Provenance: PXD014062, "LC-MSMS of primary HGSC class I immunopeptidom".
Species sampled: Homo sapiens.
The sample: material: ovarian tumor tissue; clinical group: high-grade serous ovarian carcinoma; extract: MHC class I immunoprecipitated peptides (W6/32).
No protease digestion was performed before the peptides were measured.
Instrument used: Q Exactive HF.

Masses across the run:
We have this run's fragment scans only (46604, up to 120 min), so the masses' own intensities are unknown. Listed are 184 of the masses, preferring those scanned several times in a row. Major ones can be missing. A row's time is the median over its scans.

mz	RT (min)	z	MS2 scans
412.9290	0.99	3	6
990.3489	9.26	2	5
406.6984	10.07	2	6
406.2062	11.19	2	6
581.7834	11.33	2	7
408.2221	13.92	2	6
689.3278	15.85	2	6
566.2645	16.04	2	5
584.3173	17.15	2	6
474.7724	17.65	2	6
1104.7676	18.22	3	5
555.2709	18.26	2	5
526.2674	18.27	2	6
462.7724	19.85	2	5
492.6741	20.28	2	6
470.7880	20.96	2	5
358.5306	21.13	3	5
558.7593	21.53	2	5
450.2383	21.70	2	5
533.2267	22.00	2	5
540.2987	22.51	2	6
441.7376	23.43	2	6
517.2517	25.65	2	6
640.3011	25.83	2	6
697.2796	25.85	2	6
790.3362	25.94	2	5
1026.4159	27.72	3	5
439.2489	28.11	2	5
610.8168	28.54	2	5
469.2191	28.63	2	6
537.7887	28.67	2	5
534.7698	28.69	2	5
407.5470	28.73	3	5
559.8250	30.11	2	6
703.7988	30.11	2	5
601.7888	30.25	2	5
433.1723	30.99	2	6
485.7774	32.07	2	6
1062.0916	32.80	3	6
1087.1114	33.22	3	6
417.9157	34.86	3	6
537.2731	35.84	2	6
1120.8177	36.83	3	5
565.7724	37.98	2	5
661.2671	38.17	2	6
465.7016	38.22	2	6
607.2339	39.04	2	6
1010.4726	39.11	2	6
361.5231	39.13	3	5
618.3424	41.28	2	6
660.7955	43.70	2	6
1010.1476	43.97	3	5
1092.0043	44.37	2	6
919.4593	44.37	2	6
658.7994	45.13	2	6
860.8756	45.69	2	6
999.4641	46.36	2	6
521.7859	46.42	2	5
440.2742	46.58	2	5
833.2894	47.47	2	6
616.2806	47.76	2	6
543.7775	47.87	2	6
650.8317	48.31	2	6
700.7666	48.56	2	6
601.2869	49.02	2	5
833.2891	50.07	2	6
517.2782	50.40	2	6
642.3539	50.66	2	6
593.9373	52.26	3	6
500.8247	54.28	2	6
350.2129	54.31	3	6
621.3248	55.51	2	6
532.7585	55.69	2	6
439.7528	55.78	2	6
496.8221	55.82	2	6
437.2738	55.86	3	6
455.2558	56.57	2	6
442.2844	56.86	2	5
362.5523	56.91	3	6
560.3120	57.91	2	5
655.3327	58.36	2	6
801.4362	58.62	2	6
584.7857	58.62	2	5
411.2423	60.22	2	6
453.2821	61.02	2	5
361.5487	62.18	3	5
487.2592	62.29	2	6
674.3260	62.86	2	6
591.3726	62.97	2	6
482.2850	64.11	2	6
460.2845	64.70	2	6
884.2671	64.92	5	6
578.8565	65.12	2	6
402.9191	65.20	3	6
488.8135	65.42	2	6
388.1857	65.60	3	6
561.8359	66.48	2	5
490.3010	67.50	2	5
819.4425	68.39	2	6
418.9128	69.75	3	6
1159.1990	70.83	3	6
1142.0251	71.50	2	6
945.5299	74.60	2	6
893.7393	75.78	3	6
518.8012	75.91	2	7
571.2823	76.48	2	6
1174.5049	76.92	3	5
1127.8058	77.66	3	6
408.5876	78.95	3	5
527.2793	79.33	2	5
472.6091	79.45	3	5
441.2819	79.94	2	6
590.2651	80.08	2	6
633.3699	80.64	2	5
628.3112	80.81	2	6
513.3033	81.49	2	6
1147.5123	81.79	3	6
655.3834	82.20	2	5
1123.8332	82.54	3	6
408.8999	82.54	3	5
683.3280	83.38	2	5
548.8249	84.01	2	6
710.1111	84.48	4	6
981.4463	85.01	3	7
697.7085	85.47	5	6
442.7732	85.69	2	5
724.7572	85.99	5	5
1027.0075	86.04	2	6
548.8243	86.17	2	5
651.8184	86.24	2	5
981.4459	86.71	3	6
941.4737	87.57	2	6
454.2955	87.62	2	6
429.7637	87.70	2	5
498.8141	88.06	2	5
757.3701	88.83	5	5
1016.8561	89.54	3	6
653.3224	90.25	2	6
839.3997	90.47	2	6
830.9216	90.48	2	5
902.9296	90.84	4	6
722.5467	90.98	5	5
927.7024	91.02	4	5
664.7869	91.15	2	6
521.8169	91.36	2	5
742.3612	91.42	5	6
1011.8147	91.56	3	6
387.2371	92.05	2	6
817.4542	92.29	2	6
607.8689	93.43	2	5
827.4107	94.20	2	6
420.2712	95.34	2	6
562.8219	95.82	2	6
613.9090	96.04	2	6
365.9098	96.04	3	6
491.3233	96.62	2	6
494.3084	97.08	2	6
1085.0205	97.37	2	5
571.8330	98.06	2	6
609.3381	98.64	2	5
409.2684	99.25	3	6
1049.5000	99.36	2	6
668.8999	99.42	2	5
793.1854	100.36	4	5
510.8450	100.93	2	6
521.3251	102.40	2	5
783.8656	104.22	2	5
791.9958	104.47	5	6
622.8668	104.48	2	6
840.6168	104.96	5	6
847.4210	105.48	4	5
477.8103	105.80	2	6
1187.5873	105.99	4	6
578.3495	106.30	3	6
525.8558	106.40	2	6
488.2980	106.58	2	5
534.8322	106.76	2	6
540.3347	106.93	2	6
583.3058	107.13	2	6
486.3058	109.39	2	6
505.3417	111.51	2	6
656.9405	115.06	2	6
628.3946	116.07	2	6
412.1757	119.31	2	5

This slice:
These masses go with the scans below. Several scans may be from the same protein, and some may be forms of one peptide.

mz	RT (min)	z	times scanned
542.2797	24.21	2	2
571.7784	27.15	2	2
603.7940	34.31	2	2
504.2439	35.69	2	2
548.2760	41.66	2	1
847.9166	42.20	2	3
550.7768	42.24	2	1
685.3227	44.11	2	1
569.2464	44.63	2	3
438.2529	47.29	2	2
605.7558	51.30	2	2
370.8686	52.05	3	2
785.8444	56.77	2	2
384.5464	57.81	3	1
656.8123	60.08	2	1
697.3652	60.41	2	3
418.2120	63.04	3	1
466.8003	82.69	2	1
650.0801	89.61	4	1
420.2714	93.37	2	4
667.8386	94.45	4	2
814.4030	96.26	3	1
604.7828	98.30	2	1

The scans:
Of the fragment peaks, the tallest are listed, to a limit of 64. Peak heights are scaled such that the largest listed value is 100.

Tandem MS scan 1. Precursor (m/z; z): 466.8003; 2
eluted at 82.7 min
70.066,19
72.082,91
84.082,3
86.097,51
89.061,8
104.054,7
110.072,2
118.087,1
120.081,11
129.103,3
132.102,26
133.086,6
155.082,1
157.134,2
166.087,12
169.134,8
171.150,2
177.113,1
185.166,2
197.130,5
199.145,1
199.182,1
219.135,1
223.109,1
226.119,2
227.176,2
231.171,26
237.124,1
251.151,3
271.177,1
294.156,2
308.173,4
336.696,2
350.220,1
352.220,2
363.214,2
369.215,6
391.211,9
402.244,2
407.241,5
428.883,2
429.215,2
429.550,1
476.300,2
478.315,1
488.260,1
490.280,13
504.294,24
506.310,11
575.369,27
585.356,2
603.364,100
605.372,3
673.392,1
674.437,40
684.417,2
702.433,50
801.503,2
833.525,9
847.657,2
Explained peaks: 132.102 [y1 +L] | 231.171 [y2 +V] | 833.525 [y8] | 197.130 [b2 +VP] | 490.280 [b5 +VGH] | 603.364 [b6 +L] | 702.433 [b7 +V] | 801.503 [b8 +V] | 585.356 [b6-H2O] | 684.417 [b7-H2O] | 169.134 [a2] | 575.369 [a6] | 674.437 [a7] | 171.150 [int. VV-CO] | 199.145 [int. VV] | 251.151 [int. HL] | 294.156 [int. VGH] | 308.173 [int. GHL] | 350.220 [int. HLV] | 391.211 [int. PVGH] | 407.241 [int. VGHL] | 504.294 [int. PVGHL] | 70.066 [immonium P] | 72.082 [immonium V] | 86.097 [immonium L/I] | 110.072 [immonium H]
Peptide call: VPVGHLVVL
Est. probability: 90%
Other contenders: none
From: Wolframin (WFS1, O76024)

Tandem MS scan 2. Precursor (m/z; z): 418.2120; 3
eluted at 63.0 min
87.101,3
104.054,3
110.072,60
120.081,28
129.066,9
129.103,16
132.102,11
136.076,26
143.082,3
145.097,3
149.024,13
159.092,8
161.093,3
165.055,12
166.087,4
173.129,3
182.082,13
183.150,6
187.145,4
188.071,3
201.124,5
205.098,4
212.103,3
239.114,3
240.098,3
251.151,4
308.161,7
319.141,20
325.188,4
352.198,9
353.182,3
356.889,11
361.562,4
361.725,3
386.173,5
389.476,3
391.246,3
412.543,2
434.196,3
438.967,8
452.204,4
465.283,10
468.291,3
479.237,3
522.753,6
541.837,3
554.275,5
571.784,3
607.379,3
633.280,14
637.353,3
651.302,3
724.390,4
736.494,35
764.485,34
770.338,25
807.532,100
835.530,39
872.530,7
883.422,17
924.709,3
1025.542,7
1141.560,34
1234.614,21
Explained peaks: 182.082 [y1 +Y] | 319.141 [y2 +H] | 633.280 [y4 +WQ] | 770.338 [y5 +H] | 883.422 [y6 +L] | 554.275 [y8-NH3^2] | 239.114 [b2-H2O] | 240.098 [b2-NH3] | 352.198 [b3-H2O] | 353.182 [b3-NH3] | 465.283 [b4-H2O] | 452.204 [int. HWQ] | 110.072 [immonium H] | 136.076 [immonium Y] | 159.092 [immonium W]
Peptide call: QQILHWQHY
Est. probability: 99%
Other contenders: none
From: Mediator of RNA polymerase II transcription subunit 31 (MED31, Q9Y3C7)

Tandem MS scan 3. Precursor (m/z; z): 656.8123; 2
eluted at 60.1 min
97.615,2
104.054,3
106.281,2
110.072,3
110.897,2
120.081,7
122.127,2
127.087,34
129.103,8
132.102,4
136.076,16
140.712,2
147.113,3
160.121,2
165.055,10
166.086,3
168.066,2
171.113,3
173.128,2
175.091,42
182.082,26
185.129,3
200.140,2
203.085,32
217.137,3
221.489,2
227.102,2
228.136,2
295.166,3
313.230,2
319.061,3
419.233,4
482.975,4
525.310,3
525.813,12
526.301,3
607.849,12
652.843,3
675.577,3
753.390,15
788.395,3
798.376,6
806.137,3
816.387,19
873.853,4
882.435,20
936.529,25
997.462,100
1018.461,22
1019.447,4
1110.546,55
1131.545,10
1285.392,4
Explained peaks: 182.082 [y1 +Y] | 295.166 [y2 +L] | 753.390 [y6] | 882.435 [y7 +E] | 997.462 [y8 +D] | 1110.546 [y9 +I] | 203.085 [b2 +AM] | 1018.461 [b9] | 1131.545 [b10 +L] | 175.091 [a2] | 104.054 [immonium M] | 136.076 [immonium Y]
Peptide call: AMIDETRNSLY
Est. probability: 99%
Other contenders: none
From: MICOS complex subunit MIC60 (IMMT, Q16891)

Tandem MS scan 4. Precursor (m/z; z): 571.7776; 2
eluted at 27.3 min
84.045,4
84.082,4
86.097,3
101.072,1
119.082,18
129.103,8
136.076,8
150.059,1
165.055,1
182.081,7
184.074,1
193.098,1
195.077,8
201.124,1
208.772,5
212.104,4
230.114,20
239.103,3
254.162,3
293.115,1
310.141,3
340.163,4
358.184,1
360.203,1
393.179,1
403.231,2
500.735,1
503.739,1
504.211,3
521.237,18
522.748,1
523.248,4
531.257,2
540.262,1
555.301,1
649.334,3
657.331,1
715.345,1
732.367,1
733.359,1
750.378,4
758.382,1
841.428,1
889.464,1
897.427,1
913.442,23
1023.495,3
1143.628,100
Explained peaks: 182.081 [y1 +Y] | 310.141 [y2 +Q] | 521.237 [y4 +PN] | 649.334 [y5 +K] | 750.378 [y6 +T] | 913.442 [y7 +Y] | 230.114 [b2 +TQ] | 393.179 [b3 +Y] | 293.115 [y2-NH3] | 504.211 [y4-NH3] | 732.367 [y6-H2O] | 733.359 [y6-NH3] | 1023.495 [y8-H2O] | 212.104 [b2-H2O] | 340.163 [int. PNQ] | 84.045 [immonium Q-NH3] | 84.082 [immonium K-NH3] | 101.072 [immonium Q] | 136.076 [immonium Y]
Peptide call: TQYTKPNQY
Est. probability: 99%
Other contenders: none
From: Centromere protein N (CENPN, Q96H22)

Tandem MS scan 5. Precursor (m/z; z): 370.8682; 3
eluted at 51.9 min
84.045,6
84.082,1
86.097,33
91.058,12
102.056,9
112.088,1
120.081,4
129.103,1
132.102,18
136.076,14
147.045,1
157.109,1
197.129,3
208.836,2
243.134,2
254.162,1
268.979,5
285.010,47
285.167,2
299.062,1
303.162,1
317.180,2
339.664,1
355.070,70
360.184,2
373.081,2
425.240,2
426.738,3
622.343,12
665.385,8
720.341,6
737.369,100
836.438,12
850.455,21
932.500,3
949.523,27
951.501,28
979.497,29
Explained peaks: 132.102 [y1 +I] | 254.162 [b2 +RP] | 622.343 [b5 +RPD] | 737.369 [b6 +D] | 850.455 [b7 +L] | 979.497 [b8 +E] | 243.134 [y2-H2O] | 303.162 [b5-NH3^2] | 720.341 [b6-NH3] | 360.184 [b6-H2O^2] | 951.501 [a8] | 84.045 [immonium E-H2O] | 86.097 [immonium L/I] | 102.056 [immonium E] | 112.088 [immonium R-NH3]
Peptide call: RPRPDDLEI
Est. probability: 99%
Other contenders: none
From: Gap junction alpha-1 protein (GJA1, P17302)

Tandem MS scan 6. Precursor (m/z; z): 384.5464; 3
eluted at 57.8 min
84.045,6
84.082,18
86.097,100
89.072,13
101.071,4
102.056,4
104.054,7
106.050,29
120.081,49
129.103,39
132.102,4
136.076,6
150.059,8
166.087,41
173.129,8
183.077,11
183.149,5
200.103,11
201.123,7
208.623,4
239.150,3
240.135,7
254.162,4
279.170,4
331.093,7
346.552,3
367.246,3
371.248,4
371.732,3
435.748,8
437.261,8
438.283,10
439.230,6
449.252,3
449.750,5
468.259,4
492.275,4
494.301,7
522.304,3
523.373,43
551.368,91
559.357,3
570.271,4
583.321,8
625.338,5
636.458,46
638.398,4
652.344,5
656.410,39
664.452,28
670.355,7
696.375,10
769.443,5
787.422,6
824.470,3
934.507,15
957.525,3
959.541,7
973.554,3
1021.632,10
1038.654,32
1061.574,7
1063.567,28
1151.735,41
Explained peaks: 166.087 [y1 +F] | 279.170 [y2 +L] | 494.301 [y4 +KS] | 625.338 [y5 +M] | 696.375 [y6 +A] | 824.470 [y7 +K] | 200.103 [b2 +AQ] | 468.259 [y8-NH3^2] | 1063.567 [y9-NH3] | 183.077 [b2-NH3] | 439.230 [b4-NH3] | 84.045 [immonium Q-NH3] | 84.082 [immonium K-NH3] | 86.097 [immonium L/I] | 101.071 [immonium Q] | 104.054 [immonium M] | 120.081 [immonium F]
Peptide call: AQQKAMKSLF
Est. probability: 99%
Other contenders: none
From: Cleavage and polyadenylation specificity factor subunit 2 (CPSF2, Q9P2I0)

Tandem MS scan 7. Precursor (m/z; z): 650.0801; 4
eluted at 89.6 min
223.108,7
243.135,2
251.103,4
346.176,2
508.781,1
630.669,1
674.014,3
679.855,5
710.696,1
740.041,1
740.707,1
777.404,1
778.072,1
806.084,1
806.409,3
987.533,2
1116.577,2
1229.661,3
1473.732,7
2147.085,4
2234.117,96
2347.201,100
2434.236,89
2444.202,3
Explained peaks: 987.533 [y9] | 1116.577 [y10 +E] | 1229.661 [y11 +L] | 679.855 [y12^2 +E] | 1473.732 [y13 +D] | 630.669 [y16^3 +RFL] | 2147.085 [y18 +QE] | 2234.117 [y19 +S] | 2347.201 [y20 +I] | 2434.236 [y21 +S] | 251.103 [b2 +YS] | 346.176 [b3-H2O] | 223.108 [a2] | 243.135 [int. EL]
Peptide call: YSISQERFLDELEDEAKAARAR
Est. probability: 90%
Other contenders: none
From: Cytochrome c oxidase assembly factor 3 homolog, mitochondrial (COA3, Q9Y2R0)

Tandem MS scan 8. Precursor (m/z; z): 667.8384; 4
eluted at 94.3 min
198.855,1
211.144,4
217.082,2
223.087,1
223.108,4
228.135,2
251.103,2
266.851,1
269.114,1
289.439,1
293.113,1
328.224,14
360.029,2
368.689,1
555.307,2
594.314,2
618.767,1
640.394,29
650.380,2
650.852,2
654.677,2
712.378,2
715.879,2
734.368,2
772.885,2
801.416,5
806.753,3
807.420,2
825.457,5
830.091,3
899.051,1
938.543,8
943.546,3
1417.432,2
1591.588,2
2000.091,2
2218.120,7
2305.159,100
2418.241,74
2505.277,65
Against scan 7, this peptide measures about 71.03 Da heavier. Recurring here: that scan's b2. Moved by the same mass: that scan's y18 to 2218.120 (y19 here), y19 to 2305.159 (y20 here), y20 to 2418.241 (y21 here), y21 to 2505.277 (y22 here).
Explained peaks: 943.546 [y9] | 594.314 [y11^2 +ED] | 650.852 [y12^2 +L] | 772.885 [y14^2 +DE] | 2218.120 [y19] | 2305.159 [y20 +S] | 2418.241 [y21 +I] | 806.753 [y21^3] | 2505.277 [y22 +S] | 251.103 [b2 +YS] | 223.108 [a2]
Peptide call: YSISQERFLDELEDEAKAARARA
Est. probability: 90%
Other contenders: none
From: Cytochrome c oxidase assembly factor 3 homolog, mitochondrial (COA3, Q9Y2R0)

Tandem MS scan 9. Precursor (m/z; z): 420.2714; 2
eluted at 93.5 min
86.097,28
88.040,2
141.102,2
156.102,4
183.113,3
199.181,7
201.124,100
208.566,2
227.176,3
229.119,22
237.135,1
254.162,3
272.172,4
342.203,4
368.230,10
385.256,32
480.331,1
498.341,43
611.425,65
Explained peaks: 385.256 [y3 +PLR] | 498.341 [y4 +I] | 611.425 [y5 +I] | 229.119 [b2 +DI] | 342.203 [b3 +I] | 368.230 [y3-NH3] | 480.331 [y4-H2O] | 88.040 [a1] | 201.124 [a2] | 199.181 [int. II-CO] | 227.176 [int. II] | 86.097 [immonium L/I]
Peptide call: DIIIPLR
Est. probability: 60%
Other contenders: VELLIRP [20%]; something unlisted [20%]

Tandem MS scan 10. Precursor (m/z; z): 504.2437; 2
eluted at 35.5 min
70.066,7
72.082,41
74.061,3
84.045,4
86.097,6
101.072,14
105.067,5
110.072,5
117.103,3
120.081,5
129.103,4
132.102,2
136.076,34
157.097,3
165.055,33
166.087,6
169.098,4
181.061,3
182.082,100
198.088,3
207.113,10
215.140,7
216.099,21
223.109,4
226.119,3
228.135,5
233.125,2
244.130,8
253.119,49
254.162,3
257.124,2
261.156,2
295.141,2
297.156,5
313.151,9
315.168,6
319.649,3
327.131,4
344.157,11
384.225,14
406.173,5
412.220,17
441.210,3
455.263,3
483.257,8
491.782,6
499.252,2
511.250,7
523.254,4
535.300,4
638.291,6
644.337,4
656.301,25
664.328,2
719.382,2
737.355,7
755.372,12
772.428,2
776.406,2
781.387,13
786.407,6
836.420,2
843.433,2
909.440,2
Explained peaks: 182.082 [y1 +Y] | 253.119 [y2 +A] | 664.328 [y7] | 216.099 [b2 +SQ] | 344.157 [b3 +Q] | 441.210 [b4 +P] | 656.301 [b7 +ASG] | 755.372 [b8 +V] | 198.088 [b2-H2O] | 327.131 [b3-NH3] | 638.291 [b7-H2O] | 737.355 [b8-H2O] | 129.103 [int. GV-CO] | 157.097 [int. GV] | 169.098 [int. PA] | 226.119 [int. QP] | 228.135 [int. GVA] | 244.130 [int. SGV] | 257.124 [int. QQ] | 297.156 [int. QPA] | 313.151 [int. PASG] | 315.168 [int. ASGV] | 412.220 [int. PASGV] | 483.257 [int. PASGVA] | 70.066 [immonium P] | 72.082 [immonium V] | 84.045 [immonium Q-NH3] | 101.072 [immonium Q] | 136.076 [immonium Y]
Peptide call: SQQPASGVAY
Est. probability: 99%
Other contenders: none
From: Zinc finger RNA-binding protein (ZFR, Q96KR1)

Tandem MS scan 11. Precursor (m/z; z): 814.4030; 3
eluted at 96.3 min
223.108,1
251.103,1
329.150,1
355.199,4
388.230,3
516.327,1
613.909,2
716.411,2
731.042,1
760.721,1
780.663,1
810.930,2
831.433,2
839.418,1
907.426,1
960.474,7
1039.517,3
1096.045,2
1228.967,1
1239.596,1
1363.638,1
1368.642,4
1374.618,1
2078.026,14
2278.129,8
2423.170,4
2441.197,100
Compared with scan 7, the neutral mass is about 156.10 Da lighter. Shared peaks include that scan's b2. Moved by the same mass: that scan's y9 to 831.433 (y8 here), y10 to 960.474 (y9 here), y19 to 2078.026 (y18 here), y21 to 2278.129 (y20 here).
Explained peaks: 388.230 [y4] | 516.327 [y5 +K] | 716.411 [y7 +EA] | 831.433 [y8 +D] | 960.474 [y9 +E] | 2078.026 [y18] | 1039.517 [y18^2] | 1096.045 [y19^2 +I] | 731.042 [y19^3] | 2278.129 [y20 +S] | 251.103 [b2 +YS] | 1239.596 [b10] | 1368.642 [b11 +E] | 223.108 [a2] | 2441.197 [precursor]
Peptide call: YSISQERFLDELEDEAKAARA
Est. probability: 99%
Other contenders: none
From: Cytochrome c oxidase assembly factor 3 homolog, mitochondrial (COA3, Q9Y2R0)

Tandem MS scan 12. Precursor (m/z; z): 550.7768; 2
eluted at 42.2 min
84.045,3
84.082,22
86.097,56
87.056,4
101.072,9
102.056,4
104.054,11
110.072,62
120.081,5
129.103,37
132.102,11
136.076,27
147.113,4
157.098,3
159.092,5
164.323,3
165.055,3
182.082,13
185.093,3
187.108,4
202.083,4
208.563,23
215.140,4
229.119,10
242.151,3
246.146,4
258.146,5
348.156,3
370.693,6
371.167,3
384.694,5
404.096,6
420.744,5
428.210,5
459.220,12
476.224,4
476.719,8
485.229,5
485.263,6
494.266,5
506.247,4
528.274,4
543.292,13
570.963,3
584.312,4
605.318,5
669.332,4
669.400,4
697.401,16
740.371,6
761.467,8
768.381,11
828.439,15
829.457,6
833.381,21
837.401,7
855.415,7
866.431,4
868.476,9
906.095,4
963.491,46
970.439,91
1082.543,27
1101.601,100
Explained peaks: 132.102 [y1 +L] | 246.146 [y2 +N] | 866.431 [y7] | 963.491 [y8 +P] | 506.247 [b4] | 605.318 [b5 +V] | 768.381 [b6 +Y] | 384.694 [b6^2] | 855.415 [b7 +S] | 428.210 [b7^2] | 485.229 [b8^2 +N] | 229.119 [y2-NH3] | 837.401 [b7-H2O] | 476.224 [b8-H2O^2] | 476.719 [b8-NH3^2] | 86.097 [immonium L/I] | 87.056 [immonium N] | 110.072 [immonium H] | 136.076 [immonium Y]
Peptide call: HPRDVYSNL
Est. probability: 99%
Other contenders: none
From: Beta-1,4-galactosyltransferase 3 (B4GALT3, O60512)

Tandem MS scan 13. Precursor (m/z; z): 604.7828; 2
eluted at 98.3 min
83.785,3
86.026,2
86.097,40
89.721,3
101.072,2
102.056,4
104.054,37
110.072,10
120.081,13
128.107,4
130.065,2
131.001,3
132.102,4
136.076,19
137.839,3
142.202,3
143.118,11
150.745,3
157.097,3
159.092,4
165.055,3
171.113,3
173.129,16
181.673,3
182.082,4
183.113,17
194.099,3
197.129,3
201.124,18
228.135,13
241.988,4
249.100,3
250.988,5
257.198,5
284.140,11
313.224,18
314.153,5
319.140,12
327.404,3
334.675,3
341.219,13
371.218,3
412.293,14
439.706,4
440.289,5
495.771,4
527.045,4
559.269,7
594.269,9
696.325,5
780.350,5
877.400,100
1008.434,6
Explained peaks: 182.082 [y1 +Y] | 319.140 [y2 +H] | 594.269 [y4 +FQ] | 780.350 [y5 +W] | 877.400 [y6 +P] | 1008.434 [y7 +M] | 201.124 [b2 +VT] | 183.113 [b2-H2O] | 314.153 [b3-H2O] | 173.129 [a2] | 284.140 [int. PW] | 559.269 [int. PWFQ] | 696.325 [int. PWFQH] | 101.072 [immonium Q] | 104.054 [immonium M] | 110.072 [immonium H] | 120.081 [immonium F] | 136.076 [immonium Y] | 159.092 [immonium W]
Peptide call: VTMPWFQHY
Est. probability: 99%
Other contenders: none
From: Interferon gamma receptor 2 (IFNGR2, P38484)

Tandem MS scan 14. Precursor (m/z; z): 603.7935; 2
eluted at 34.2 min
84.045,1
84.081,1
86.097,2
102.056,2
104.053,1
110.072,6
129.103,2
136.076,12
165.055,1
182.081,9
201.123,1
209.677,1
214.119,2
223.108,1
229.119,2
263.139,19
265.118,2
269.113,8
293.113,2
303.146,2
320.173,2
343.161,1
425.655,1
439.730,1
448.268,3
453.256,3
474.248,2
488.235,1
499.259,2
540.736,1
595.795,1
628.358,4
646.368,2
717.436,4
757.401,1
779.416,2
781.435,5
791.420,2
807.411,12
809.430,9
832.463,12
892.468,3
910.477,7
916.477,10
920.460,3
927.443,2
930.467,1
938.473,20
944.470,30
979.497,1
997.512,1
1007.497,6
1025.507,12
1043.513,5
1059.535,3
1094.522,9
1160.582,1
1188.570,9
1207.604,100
Explained peaks: 182.081 [y1 +Y] | 269.113 [y2 +S] | 1043.513 [y8] | 320.173 [b2 +YR] | 448.268 [b3 +K] | 646.368 [b5 +PT] | 809.430 [b6 +Y] | 938.473 [b7 +E] | 1025.507 [b8 +S] | 303.146 [b2-NH3] | 628.358 [b5-H2O] | 791.420 [b6-H2O] | 920.460 [b7-H2O] | 1007.497 [b8-H2O] | 781.435 [a6] | 910.477 [a7] | 997.512 [a8] | 84.045 [immonium E-H2O] | 84.081 [immonium K-NH3] | 102.056 [immonium E] | 136.076 [immonium Y]
Peptide call: YRKPTYESY
Est. probability: 99%
Other contenders: none
From: Copper-transporting ATPase 1 (ATP7A, Q04656)

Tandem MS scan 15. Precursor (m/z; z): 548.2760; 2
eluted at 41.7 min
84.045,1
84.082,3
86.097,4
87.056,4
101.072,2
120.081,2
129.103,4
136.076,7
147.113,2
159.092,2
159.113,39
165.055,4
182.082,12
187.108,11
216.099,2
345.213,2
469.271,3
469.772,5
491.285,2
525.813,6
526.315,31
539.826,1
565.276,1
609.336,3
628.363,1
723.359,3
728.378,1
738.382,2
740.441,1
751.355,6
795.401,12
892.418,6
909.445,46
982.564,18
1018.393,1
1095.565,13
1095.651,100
Explained peaks: 182.082 [y1 +Y] | 609.336 [y5] | 738.382 [y6 +E] | 795.401 [y7 +G] | 909.445 [y8 +N] | 187.108 [b2 +SV] | 892.418 [y8-NH3] | 159.113 [a2] | 84.045 [immonium E-H2O] | 86.097 [immonium L/I] | 87.056 [immonium N] | 136.076 [immonium Y]
Peptide call: SVNGERLGTY
Est. probability: 99%
Other contenders: none
From: Eukaryotic translation initiation factor 3 subunit I (EIF3I, Q13347)

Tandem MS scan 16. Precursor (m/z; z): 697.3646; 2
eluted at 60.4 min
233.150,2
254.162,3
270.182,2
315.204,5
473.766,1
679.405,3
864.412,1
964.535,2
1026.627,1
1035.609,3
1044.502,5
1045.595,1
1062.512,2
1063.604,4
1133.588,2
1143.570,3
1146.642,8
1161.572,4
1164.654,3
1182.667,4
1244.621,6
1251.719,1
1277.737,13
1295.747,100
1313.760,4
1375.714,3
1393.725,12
Explained peaks: no ion series assigned
Peptide call: unassigned

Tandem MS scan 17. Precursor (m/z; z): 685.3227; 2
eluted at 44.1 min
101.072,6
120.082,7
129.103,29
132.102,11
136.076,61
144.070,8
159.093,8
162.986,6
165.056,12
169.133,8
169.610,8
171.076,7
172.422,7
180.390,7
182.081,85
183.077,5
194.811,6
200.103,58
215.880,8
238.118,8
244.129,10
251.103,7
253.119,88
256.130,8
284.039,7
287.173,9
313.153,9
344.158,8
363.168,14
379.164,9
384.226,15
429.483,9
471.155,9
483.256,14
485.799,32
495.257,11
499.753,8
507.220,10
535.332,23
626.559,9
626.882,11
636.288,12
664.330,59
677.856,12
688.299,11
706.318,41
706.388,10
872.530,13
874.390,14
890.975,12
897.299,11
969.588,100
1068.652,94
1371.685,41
Against scan 10, this peptide measures about 362.16 Da heavier. Recurring here: that scan's y1, y2 and y7. Shifted by that mass: that scan's b3 to 706.318 (b6 here).
Explained peaks: 182.081 [y1 +Y] | 253.119 [y2 +A] | 664.330 [y7] | 200.103 [b2 +AQ] | 363.168 [b3 +Y] | 706.318 [b6 +SQQ] | 183.077 [b2-NH3] | 238.118 [int. PAS-H2O] | 244.129 [int. SGV] | 256.130 [int. PAS] | 313.153 [int. PASG] | 344.158 [int. SQQ] | 379.164 [int. QYS] | 483.256 [int. PASGVA] | 507.220 [int. QYSQ] | 101.072 [immonium Q] | 136.076 [immonium Y]
Peptide call: AQYSQQPASGVAY
Est. probability: 99%
Other contenders: none
From: Zinc finger RNA-binding protein (ZFR, Q96KR1)

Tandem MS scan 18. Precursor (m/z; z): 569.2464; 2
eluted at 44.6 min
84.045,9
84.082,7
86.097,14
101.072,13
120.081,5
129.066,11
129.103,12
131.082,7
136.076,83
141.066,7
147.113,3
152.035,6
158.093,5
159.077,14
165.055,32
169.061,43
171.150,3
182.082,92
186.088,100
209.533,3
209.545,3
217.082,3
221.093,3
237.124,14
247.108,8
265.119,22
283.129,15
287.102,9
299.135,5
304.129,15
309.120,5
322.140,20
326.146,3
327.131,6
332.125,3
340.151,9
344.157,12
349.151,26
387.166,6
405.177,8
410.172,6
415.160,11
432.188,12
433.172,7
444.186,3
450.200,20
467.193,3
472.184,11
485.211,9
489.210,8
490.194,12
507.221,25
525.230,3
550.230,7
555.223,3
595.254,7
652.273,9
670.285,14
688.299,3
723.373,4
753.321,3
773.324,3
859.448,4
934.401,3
Explained peaks: 182.082 [y1 +Y] | 283.129 [y2 +T] | 340.151 [y3 +G] | 525.230 [y5 +GQ] | 688.299 [y6 +Y] | 186.088 [b2 +GQ] | 349.151 [b3 +Y] | 450.200 [b4 +T] | 670.285 [b6 +YG] | 265.119 [y2-H2O] | 322.140 [y3-H2O] | 507.221 [y5-H2O] | 934.401 [y8-H2O] | 169.061 [b2-NH3] | 332.125 [b3-NH3] | 432.188 [b4-H2O] | 433.172 [b4-NH3] | 595.254 [b5-H2O] | 652.273 [b6-H2O] | 158.093 [a2] | 131.082 [int. GT-CO] | 141.066 [int. GT-H2O] | 159.077 [int. GT] | 221.093 [int. YG] | 344.157 [int. GQGT] | 84.045 [immonium Q-NH3] | 101.072 [immonium Q] | 136.076 [immonium Y]
Peptide call: GQYTYGQGTY
Est. probability: 99%
Other contenders: none
From: Probable ATP-dependent RNA helicase DDX17 (DDX17, Q92841)

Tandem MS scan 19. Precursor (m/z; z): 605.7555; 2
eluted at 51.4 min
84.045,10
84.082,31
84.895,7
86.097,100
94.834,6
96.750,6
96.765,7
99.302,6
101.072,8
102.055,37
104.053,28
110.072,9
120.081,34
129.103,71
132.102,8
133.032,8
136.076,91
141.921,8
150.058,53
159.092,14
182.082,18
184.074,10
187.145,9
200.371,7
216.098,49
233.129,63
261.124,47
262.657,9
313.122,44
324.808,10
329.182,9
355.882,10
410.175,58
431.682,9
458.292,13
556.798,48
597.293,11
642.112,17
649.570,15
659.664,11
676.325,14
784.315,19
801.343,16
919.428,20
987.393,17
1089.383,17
Explained peaks: 150.058 [y1 +M] | 313.122 [y2 +Y] | 410.175 [y3 +P] | 216.098 [b2 +SQ] | 329.182 [b3 +I] | 801.343 [b7] | 784.315 [b7-NH3] | 233.129 [int. PY-CO] | 261.124 [int. PY] | 84.045 [immonium E-H2O] | 86.097 [immonium L/I] | 101.072 [immonium Q] | 102.055 [immonium E] | 104.053 [immonium M] | 136.076 [immonium Y]
Peptide call: SQIDNNEPYM
Est. probability: 99%
Other contenders: none
From: Eukaryotic translation initiation factor 3 subunit I (EIF3I, Q13347)

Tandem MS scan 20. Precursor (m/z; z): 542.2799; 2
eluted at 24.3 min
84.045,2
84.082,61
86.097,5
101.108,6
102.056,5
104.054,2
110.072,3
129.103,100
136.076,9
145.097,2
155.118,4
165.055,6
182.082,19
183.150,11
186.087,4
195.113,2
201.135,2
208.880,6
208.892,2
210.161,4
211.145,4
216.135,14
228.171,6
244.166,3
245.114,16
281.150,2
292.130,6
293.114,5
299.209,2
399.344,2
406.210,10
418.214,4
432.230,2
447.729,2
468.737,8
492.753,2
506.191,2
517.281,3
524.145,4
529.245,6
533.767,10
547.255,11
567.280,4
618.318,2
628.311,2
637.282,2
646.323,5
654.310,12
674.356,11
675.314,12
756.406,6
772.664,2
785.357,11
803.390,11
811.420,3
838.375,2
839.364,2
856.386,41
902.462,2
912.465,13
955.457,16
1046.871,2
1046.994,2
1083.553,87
Explained peaks: 182.082 [y1 +Y] | 567.280 [y4 +KEQ] | 654.310 [y5 +S] | 785.357 [y6 +M] | 856.386 [y7 +A] | 955.457 [y8 +V] | 228.171 [b2 +KV] | 299.209 [b3 +A] | 517.281 [b5 +MS] | 292.130 [y2-H2O] | 293.114 [y2-NH3] | 637.282 [y5-NH3] | 838.375 [y7-H2O] | 839.364 [y7-NH3] | 210.161 [b2-H2O] | 211.145 [b2-NH3] | 756.406 [b7-H2O] | 101.108 [a1] | 533.767 [precursor-NH3^2] | 1083.553 [precursor] | 418.214 [int. AMSK] | 84.045 [immonium E-H2O] | 84.082 [immonium K-NH3] | 102.056 [immonium E] | 104.054 [immonium M] | 136.076 [immonium Y]
Peptide call: KVAMSKEQY
Est. probability: 95%
Other contenders: none
From: Heterogeneous nuclear ribonucleoprotein D0 (HNRNPD, Q14103)

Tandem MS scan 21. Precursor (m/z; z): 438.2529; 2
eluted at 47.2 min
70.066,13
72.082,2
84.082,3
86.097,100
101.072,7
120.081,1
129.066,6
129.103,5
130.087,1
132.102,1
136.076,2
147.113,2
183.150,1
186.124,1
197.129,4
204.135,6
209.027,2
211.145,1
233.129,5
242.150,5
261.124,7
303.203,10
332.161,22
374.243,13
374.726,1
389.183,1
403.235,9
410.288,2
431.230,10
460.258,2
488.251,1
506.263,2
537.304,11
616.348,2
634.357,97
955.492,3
Explained peaks: 147.113 [y1 +K] | 204.135 [y2 +G] | 303.203 [y3 +V] | 374.243 [y4 +A] | 537.304 [y5 +Y] | 634.357 [y6 +P] | 129.066 [b2 +GA] | 242.150 [b3 +L] | 129.103 [y1-H2O] | 130.087 [y1-NH3] | 186.124 [y2-H2O] | 101.072 [a2] | 183.150 [int. LP-CO] | 211.145 [int. LP] | 233.129 [int. PY-CO] | 261.124 [int. PY] | 332.161 [int. PYA] | 431.230 [int. PYAV] | 488.251 [int. PYAVG] | 70.066 [immonium P] | 72.082 [immonium V] | 84.082 [immonium K-NH3] | 86.097 [immonium L/I] | 136.076 [immonium Y]
Peptide call: GALPYAVGK
Est. probability: 99%
Other contenders: none
From: Cleavage and polyadenylation specificity factor subunit 2 (CPSF2, Q9P2I0)

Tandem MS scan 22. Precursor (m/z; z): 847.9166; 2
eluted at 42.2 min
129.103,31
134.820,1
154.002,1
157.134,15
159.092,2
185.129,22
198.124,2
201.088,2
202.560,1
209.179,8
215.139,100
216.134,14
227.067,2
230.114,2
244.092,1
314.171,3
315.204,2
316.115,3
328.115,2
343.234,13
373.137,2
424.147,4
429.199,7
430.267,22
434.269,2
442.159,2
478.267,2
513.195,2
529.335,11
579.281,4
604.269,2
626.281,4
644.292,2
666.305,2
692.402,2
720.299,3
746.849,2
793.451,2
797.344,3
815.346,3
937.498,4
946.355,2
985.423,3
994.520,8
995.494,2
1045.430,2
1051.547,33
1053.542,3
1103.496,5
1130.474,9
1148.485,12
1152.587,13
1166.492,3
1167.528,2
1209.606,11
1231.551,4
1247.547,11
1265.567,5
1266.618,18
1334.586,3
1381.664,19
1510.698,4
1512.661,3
Explained peaks: 215.139 [y2 +PV] | 343.234 [y3 +K] | 430.267 [y4 +S] | 529.335 [y5 +V] | 692.402 [y6 +Y] | 793.451 [y7 +T] | 937.498 [y9 +GS] | 994.520 [y10 +G] | 1051.547 [y11 +G] | 1152.587 [y12 +T] | 1209.606 [y13 +G] | 1266.618 [y14 +G] | 1381.664 [y15 +D] | 1510.698 [y16 +E] | 185.129 [b2 +LA] | 314.171 [b3 +E] | 429.199 [b4 +D] | 644.292 [b7 +GGT] | 815.346 [b10 +GGG] | 1166.492 [b13 +STY] | 1265.567 [b14 +V] | 746.849 [y16-H2O^2] | 626.281 [b7-H2O] | 797.344 [b10-H2O] | 985.423 [b12-H2O] | 1148.485 [b13-H2O] | 1247.547 [b14-H2O] | 1334.586 [b15-H2O] | 157.134 [a2] | 198.124 [int. SK-H2O] | 201.088 [int. AE] | 216.134 [int. SK] | 315.204 [int. VSK] | 316.115 [int. AED] | 373.137 [int. AEDG] | 478.267 [int. YVSK]
Peptide call: LAEDGGTGGGSTYVSKPV
Est. probability: 99%
Other contenders: none
From: Eukaryotic translation initiation factor 4B (EIF4B, P23588)

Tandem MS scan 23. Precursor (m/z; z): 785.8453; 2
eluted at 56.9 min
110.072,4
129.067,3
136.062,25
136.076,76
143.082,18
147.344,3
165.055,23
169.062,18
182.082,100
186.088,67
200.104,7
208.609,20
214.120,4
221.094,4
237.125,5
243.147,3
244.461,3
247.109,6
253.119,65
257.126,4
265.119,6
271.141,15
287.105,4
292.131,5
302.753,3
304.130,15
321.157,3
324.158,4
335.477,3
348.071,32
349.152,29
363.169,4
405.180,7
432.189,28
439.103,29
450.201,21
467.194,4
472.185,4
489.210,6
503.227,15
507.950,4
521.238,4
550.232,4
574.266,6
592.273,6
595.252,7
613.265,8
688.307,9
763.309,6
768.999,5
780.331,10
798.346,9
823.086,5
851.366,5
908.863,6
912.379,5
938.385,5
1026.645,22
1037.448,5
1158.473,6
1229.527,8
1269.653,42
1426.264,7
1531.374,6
Against scan 18, the neutral mass is about 433.20 Da heavier. Recurring here: scan 18's b2, b3, b4 and y1.
Explained peaks: 182.082 [y1 +Y] | 253.119 [y2 +A] | 324.158 [y3 +A] | 186.088 [b2 +GQ] | 349.152 [b3 +Y] | 450.201 [b4 +T] | 613.265 [b5 +Y] | 798.346 [b7 +GQ] | 169.062 [b2-NH3] | 432.189 [b4-H2O] | 595.252 [b5-H2O] | 780.331 [b7-H2O] | 1229.527 [b12-H2O] | 321.157 [a3] | 129.067 [int. GA] | 143.082 [int. AA] | 200.104 [int. GAA] | 214.120 [int. AAA] | 221.094 [int. YG] | 237.125 [int. YT-CO] | 247.109 [int. YT-H2O] | 265.119 [int. YT] | 271.141 [int. GAAA] | 292.131 [int. QY] | 363.169 [int. YGAA] | 136.076 [immonium Y]
Peptide call: GQYTYGQGTYGAAAY
Est. probability: 99%
Other contenders: none
From: Probable ATP-dependent RNA helicase DDX17 (DDX17, Q92841)

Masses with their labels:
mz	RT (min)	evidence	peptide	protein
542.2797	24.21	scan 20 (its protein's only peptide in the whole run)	KVAMSKEQY	HNRNPD (rests on one peptide)
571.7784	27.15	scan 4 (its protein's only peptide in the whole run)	TQYTKPNQY	CENPN (rests on one peptide)
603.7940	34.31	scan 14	YRKPTYESY	ATP7A
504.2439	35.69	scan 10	SQQPASGVAY	ZFR
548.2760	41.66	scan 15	SVNGERLGTY	EIF3I
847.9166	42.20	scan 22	LAEDGGTGGGSTYVSKPV	EIF4B
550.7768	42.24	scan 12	HPRDVYSNL	B4GALT3
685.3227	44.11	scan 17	AQYSQQPASGVAY	ZFR
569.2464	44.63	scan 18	GQYTYGQGTY	DDX17
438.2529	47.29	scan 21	GALPYAVGK	CPSF2
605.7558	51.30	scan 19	SQIDNNEPYM	EIF3I
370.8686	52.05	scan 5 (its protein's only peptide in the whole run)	RPRPDDLEI	GJA1 (rests on one peptide)
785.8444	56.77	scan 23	GQYTYGQGTYGAAAY	DDX17
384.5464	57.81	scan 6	AQQKAMKSLF	CPSF2
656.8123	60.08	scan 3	AMIDETRNSLY	IMMT
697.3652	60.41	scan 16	unknown	-
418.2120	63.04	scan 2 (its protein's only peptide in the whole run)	QQILHWQHY	MED31 (rests on one peptide)
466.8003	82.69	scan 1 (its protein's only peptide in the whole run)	VPVGHLVVL	WFS1 (rests on one peptide)
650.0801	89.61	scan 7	YSISQERFLDELEDEAKAARAR	COA3
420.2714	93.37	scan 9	DIIIPLR (uncertain)	-
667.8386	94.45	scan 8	YSISQERFLDELEDEAKAARARA	COA3
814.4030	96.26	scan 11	YSISQERFLDELEDEAKAARA	COA3
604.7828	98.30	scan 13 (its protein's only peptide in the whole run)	VTMPWFQHY	IFNGR2 (rests on one peptide)

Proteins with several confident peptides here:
- Scans 6 and 21: 2 peptides of Cleavage and polyadenylation specificity factor subunit 2 (CPSF2, Q9P2I0). These scans cover residues 69-77 and 674-683 of its 782 residues.
- Scans 7, 8 and 11: 3 peptides of Cytochrome c oxidase assembly factor 3 homolog, mitochondrial (COA3, Q9Y2R0). These scans cover residues 77-99 of its 106 residues.
- Scans 10 and 17: 2 peptides of Zinc finger RNA-binding protein (ZFR, Q96KR1). These scans cover residues 43-55 of its 1074 residues.
- Scans 15 and 19: 2 peptides of Eukaryotic translation initiation factor 3 subunit I (EIF3I, Q13347). These scans cover residues 39-48 and 131-140 of its 325 residues.
- Scans 18 and 23: 2 peptides of Probable ATP-dependent RNA helicase DDX17 (DDX17, Q92841). These scans cover residues 631-645 of its 729 residues.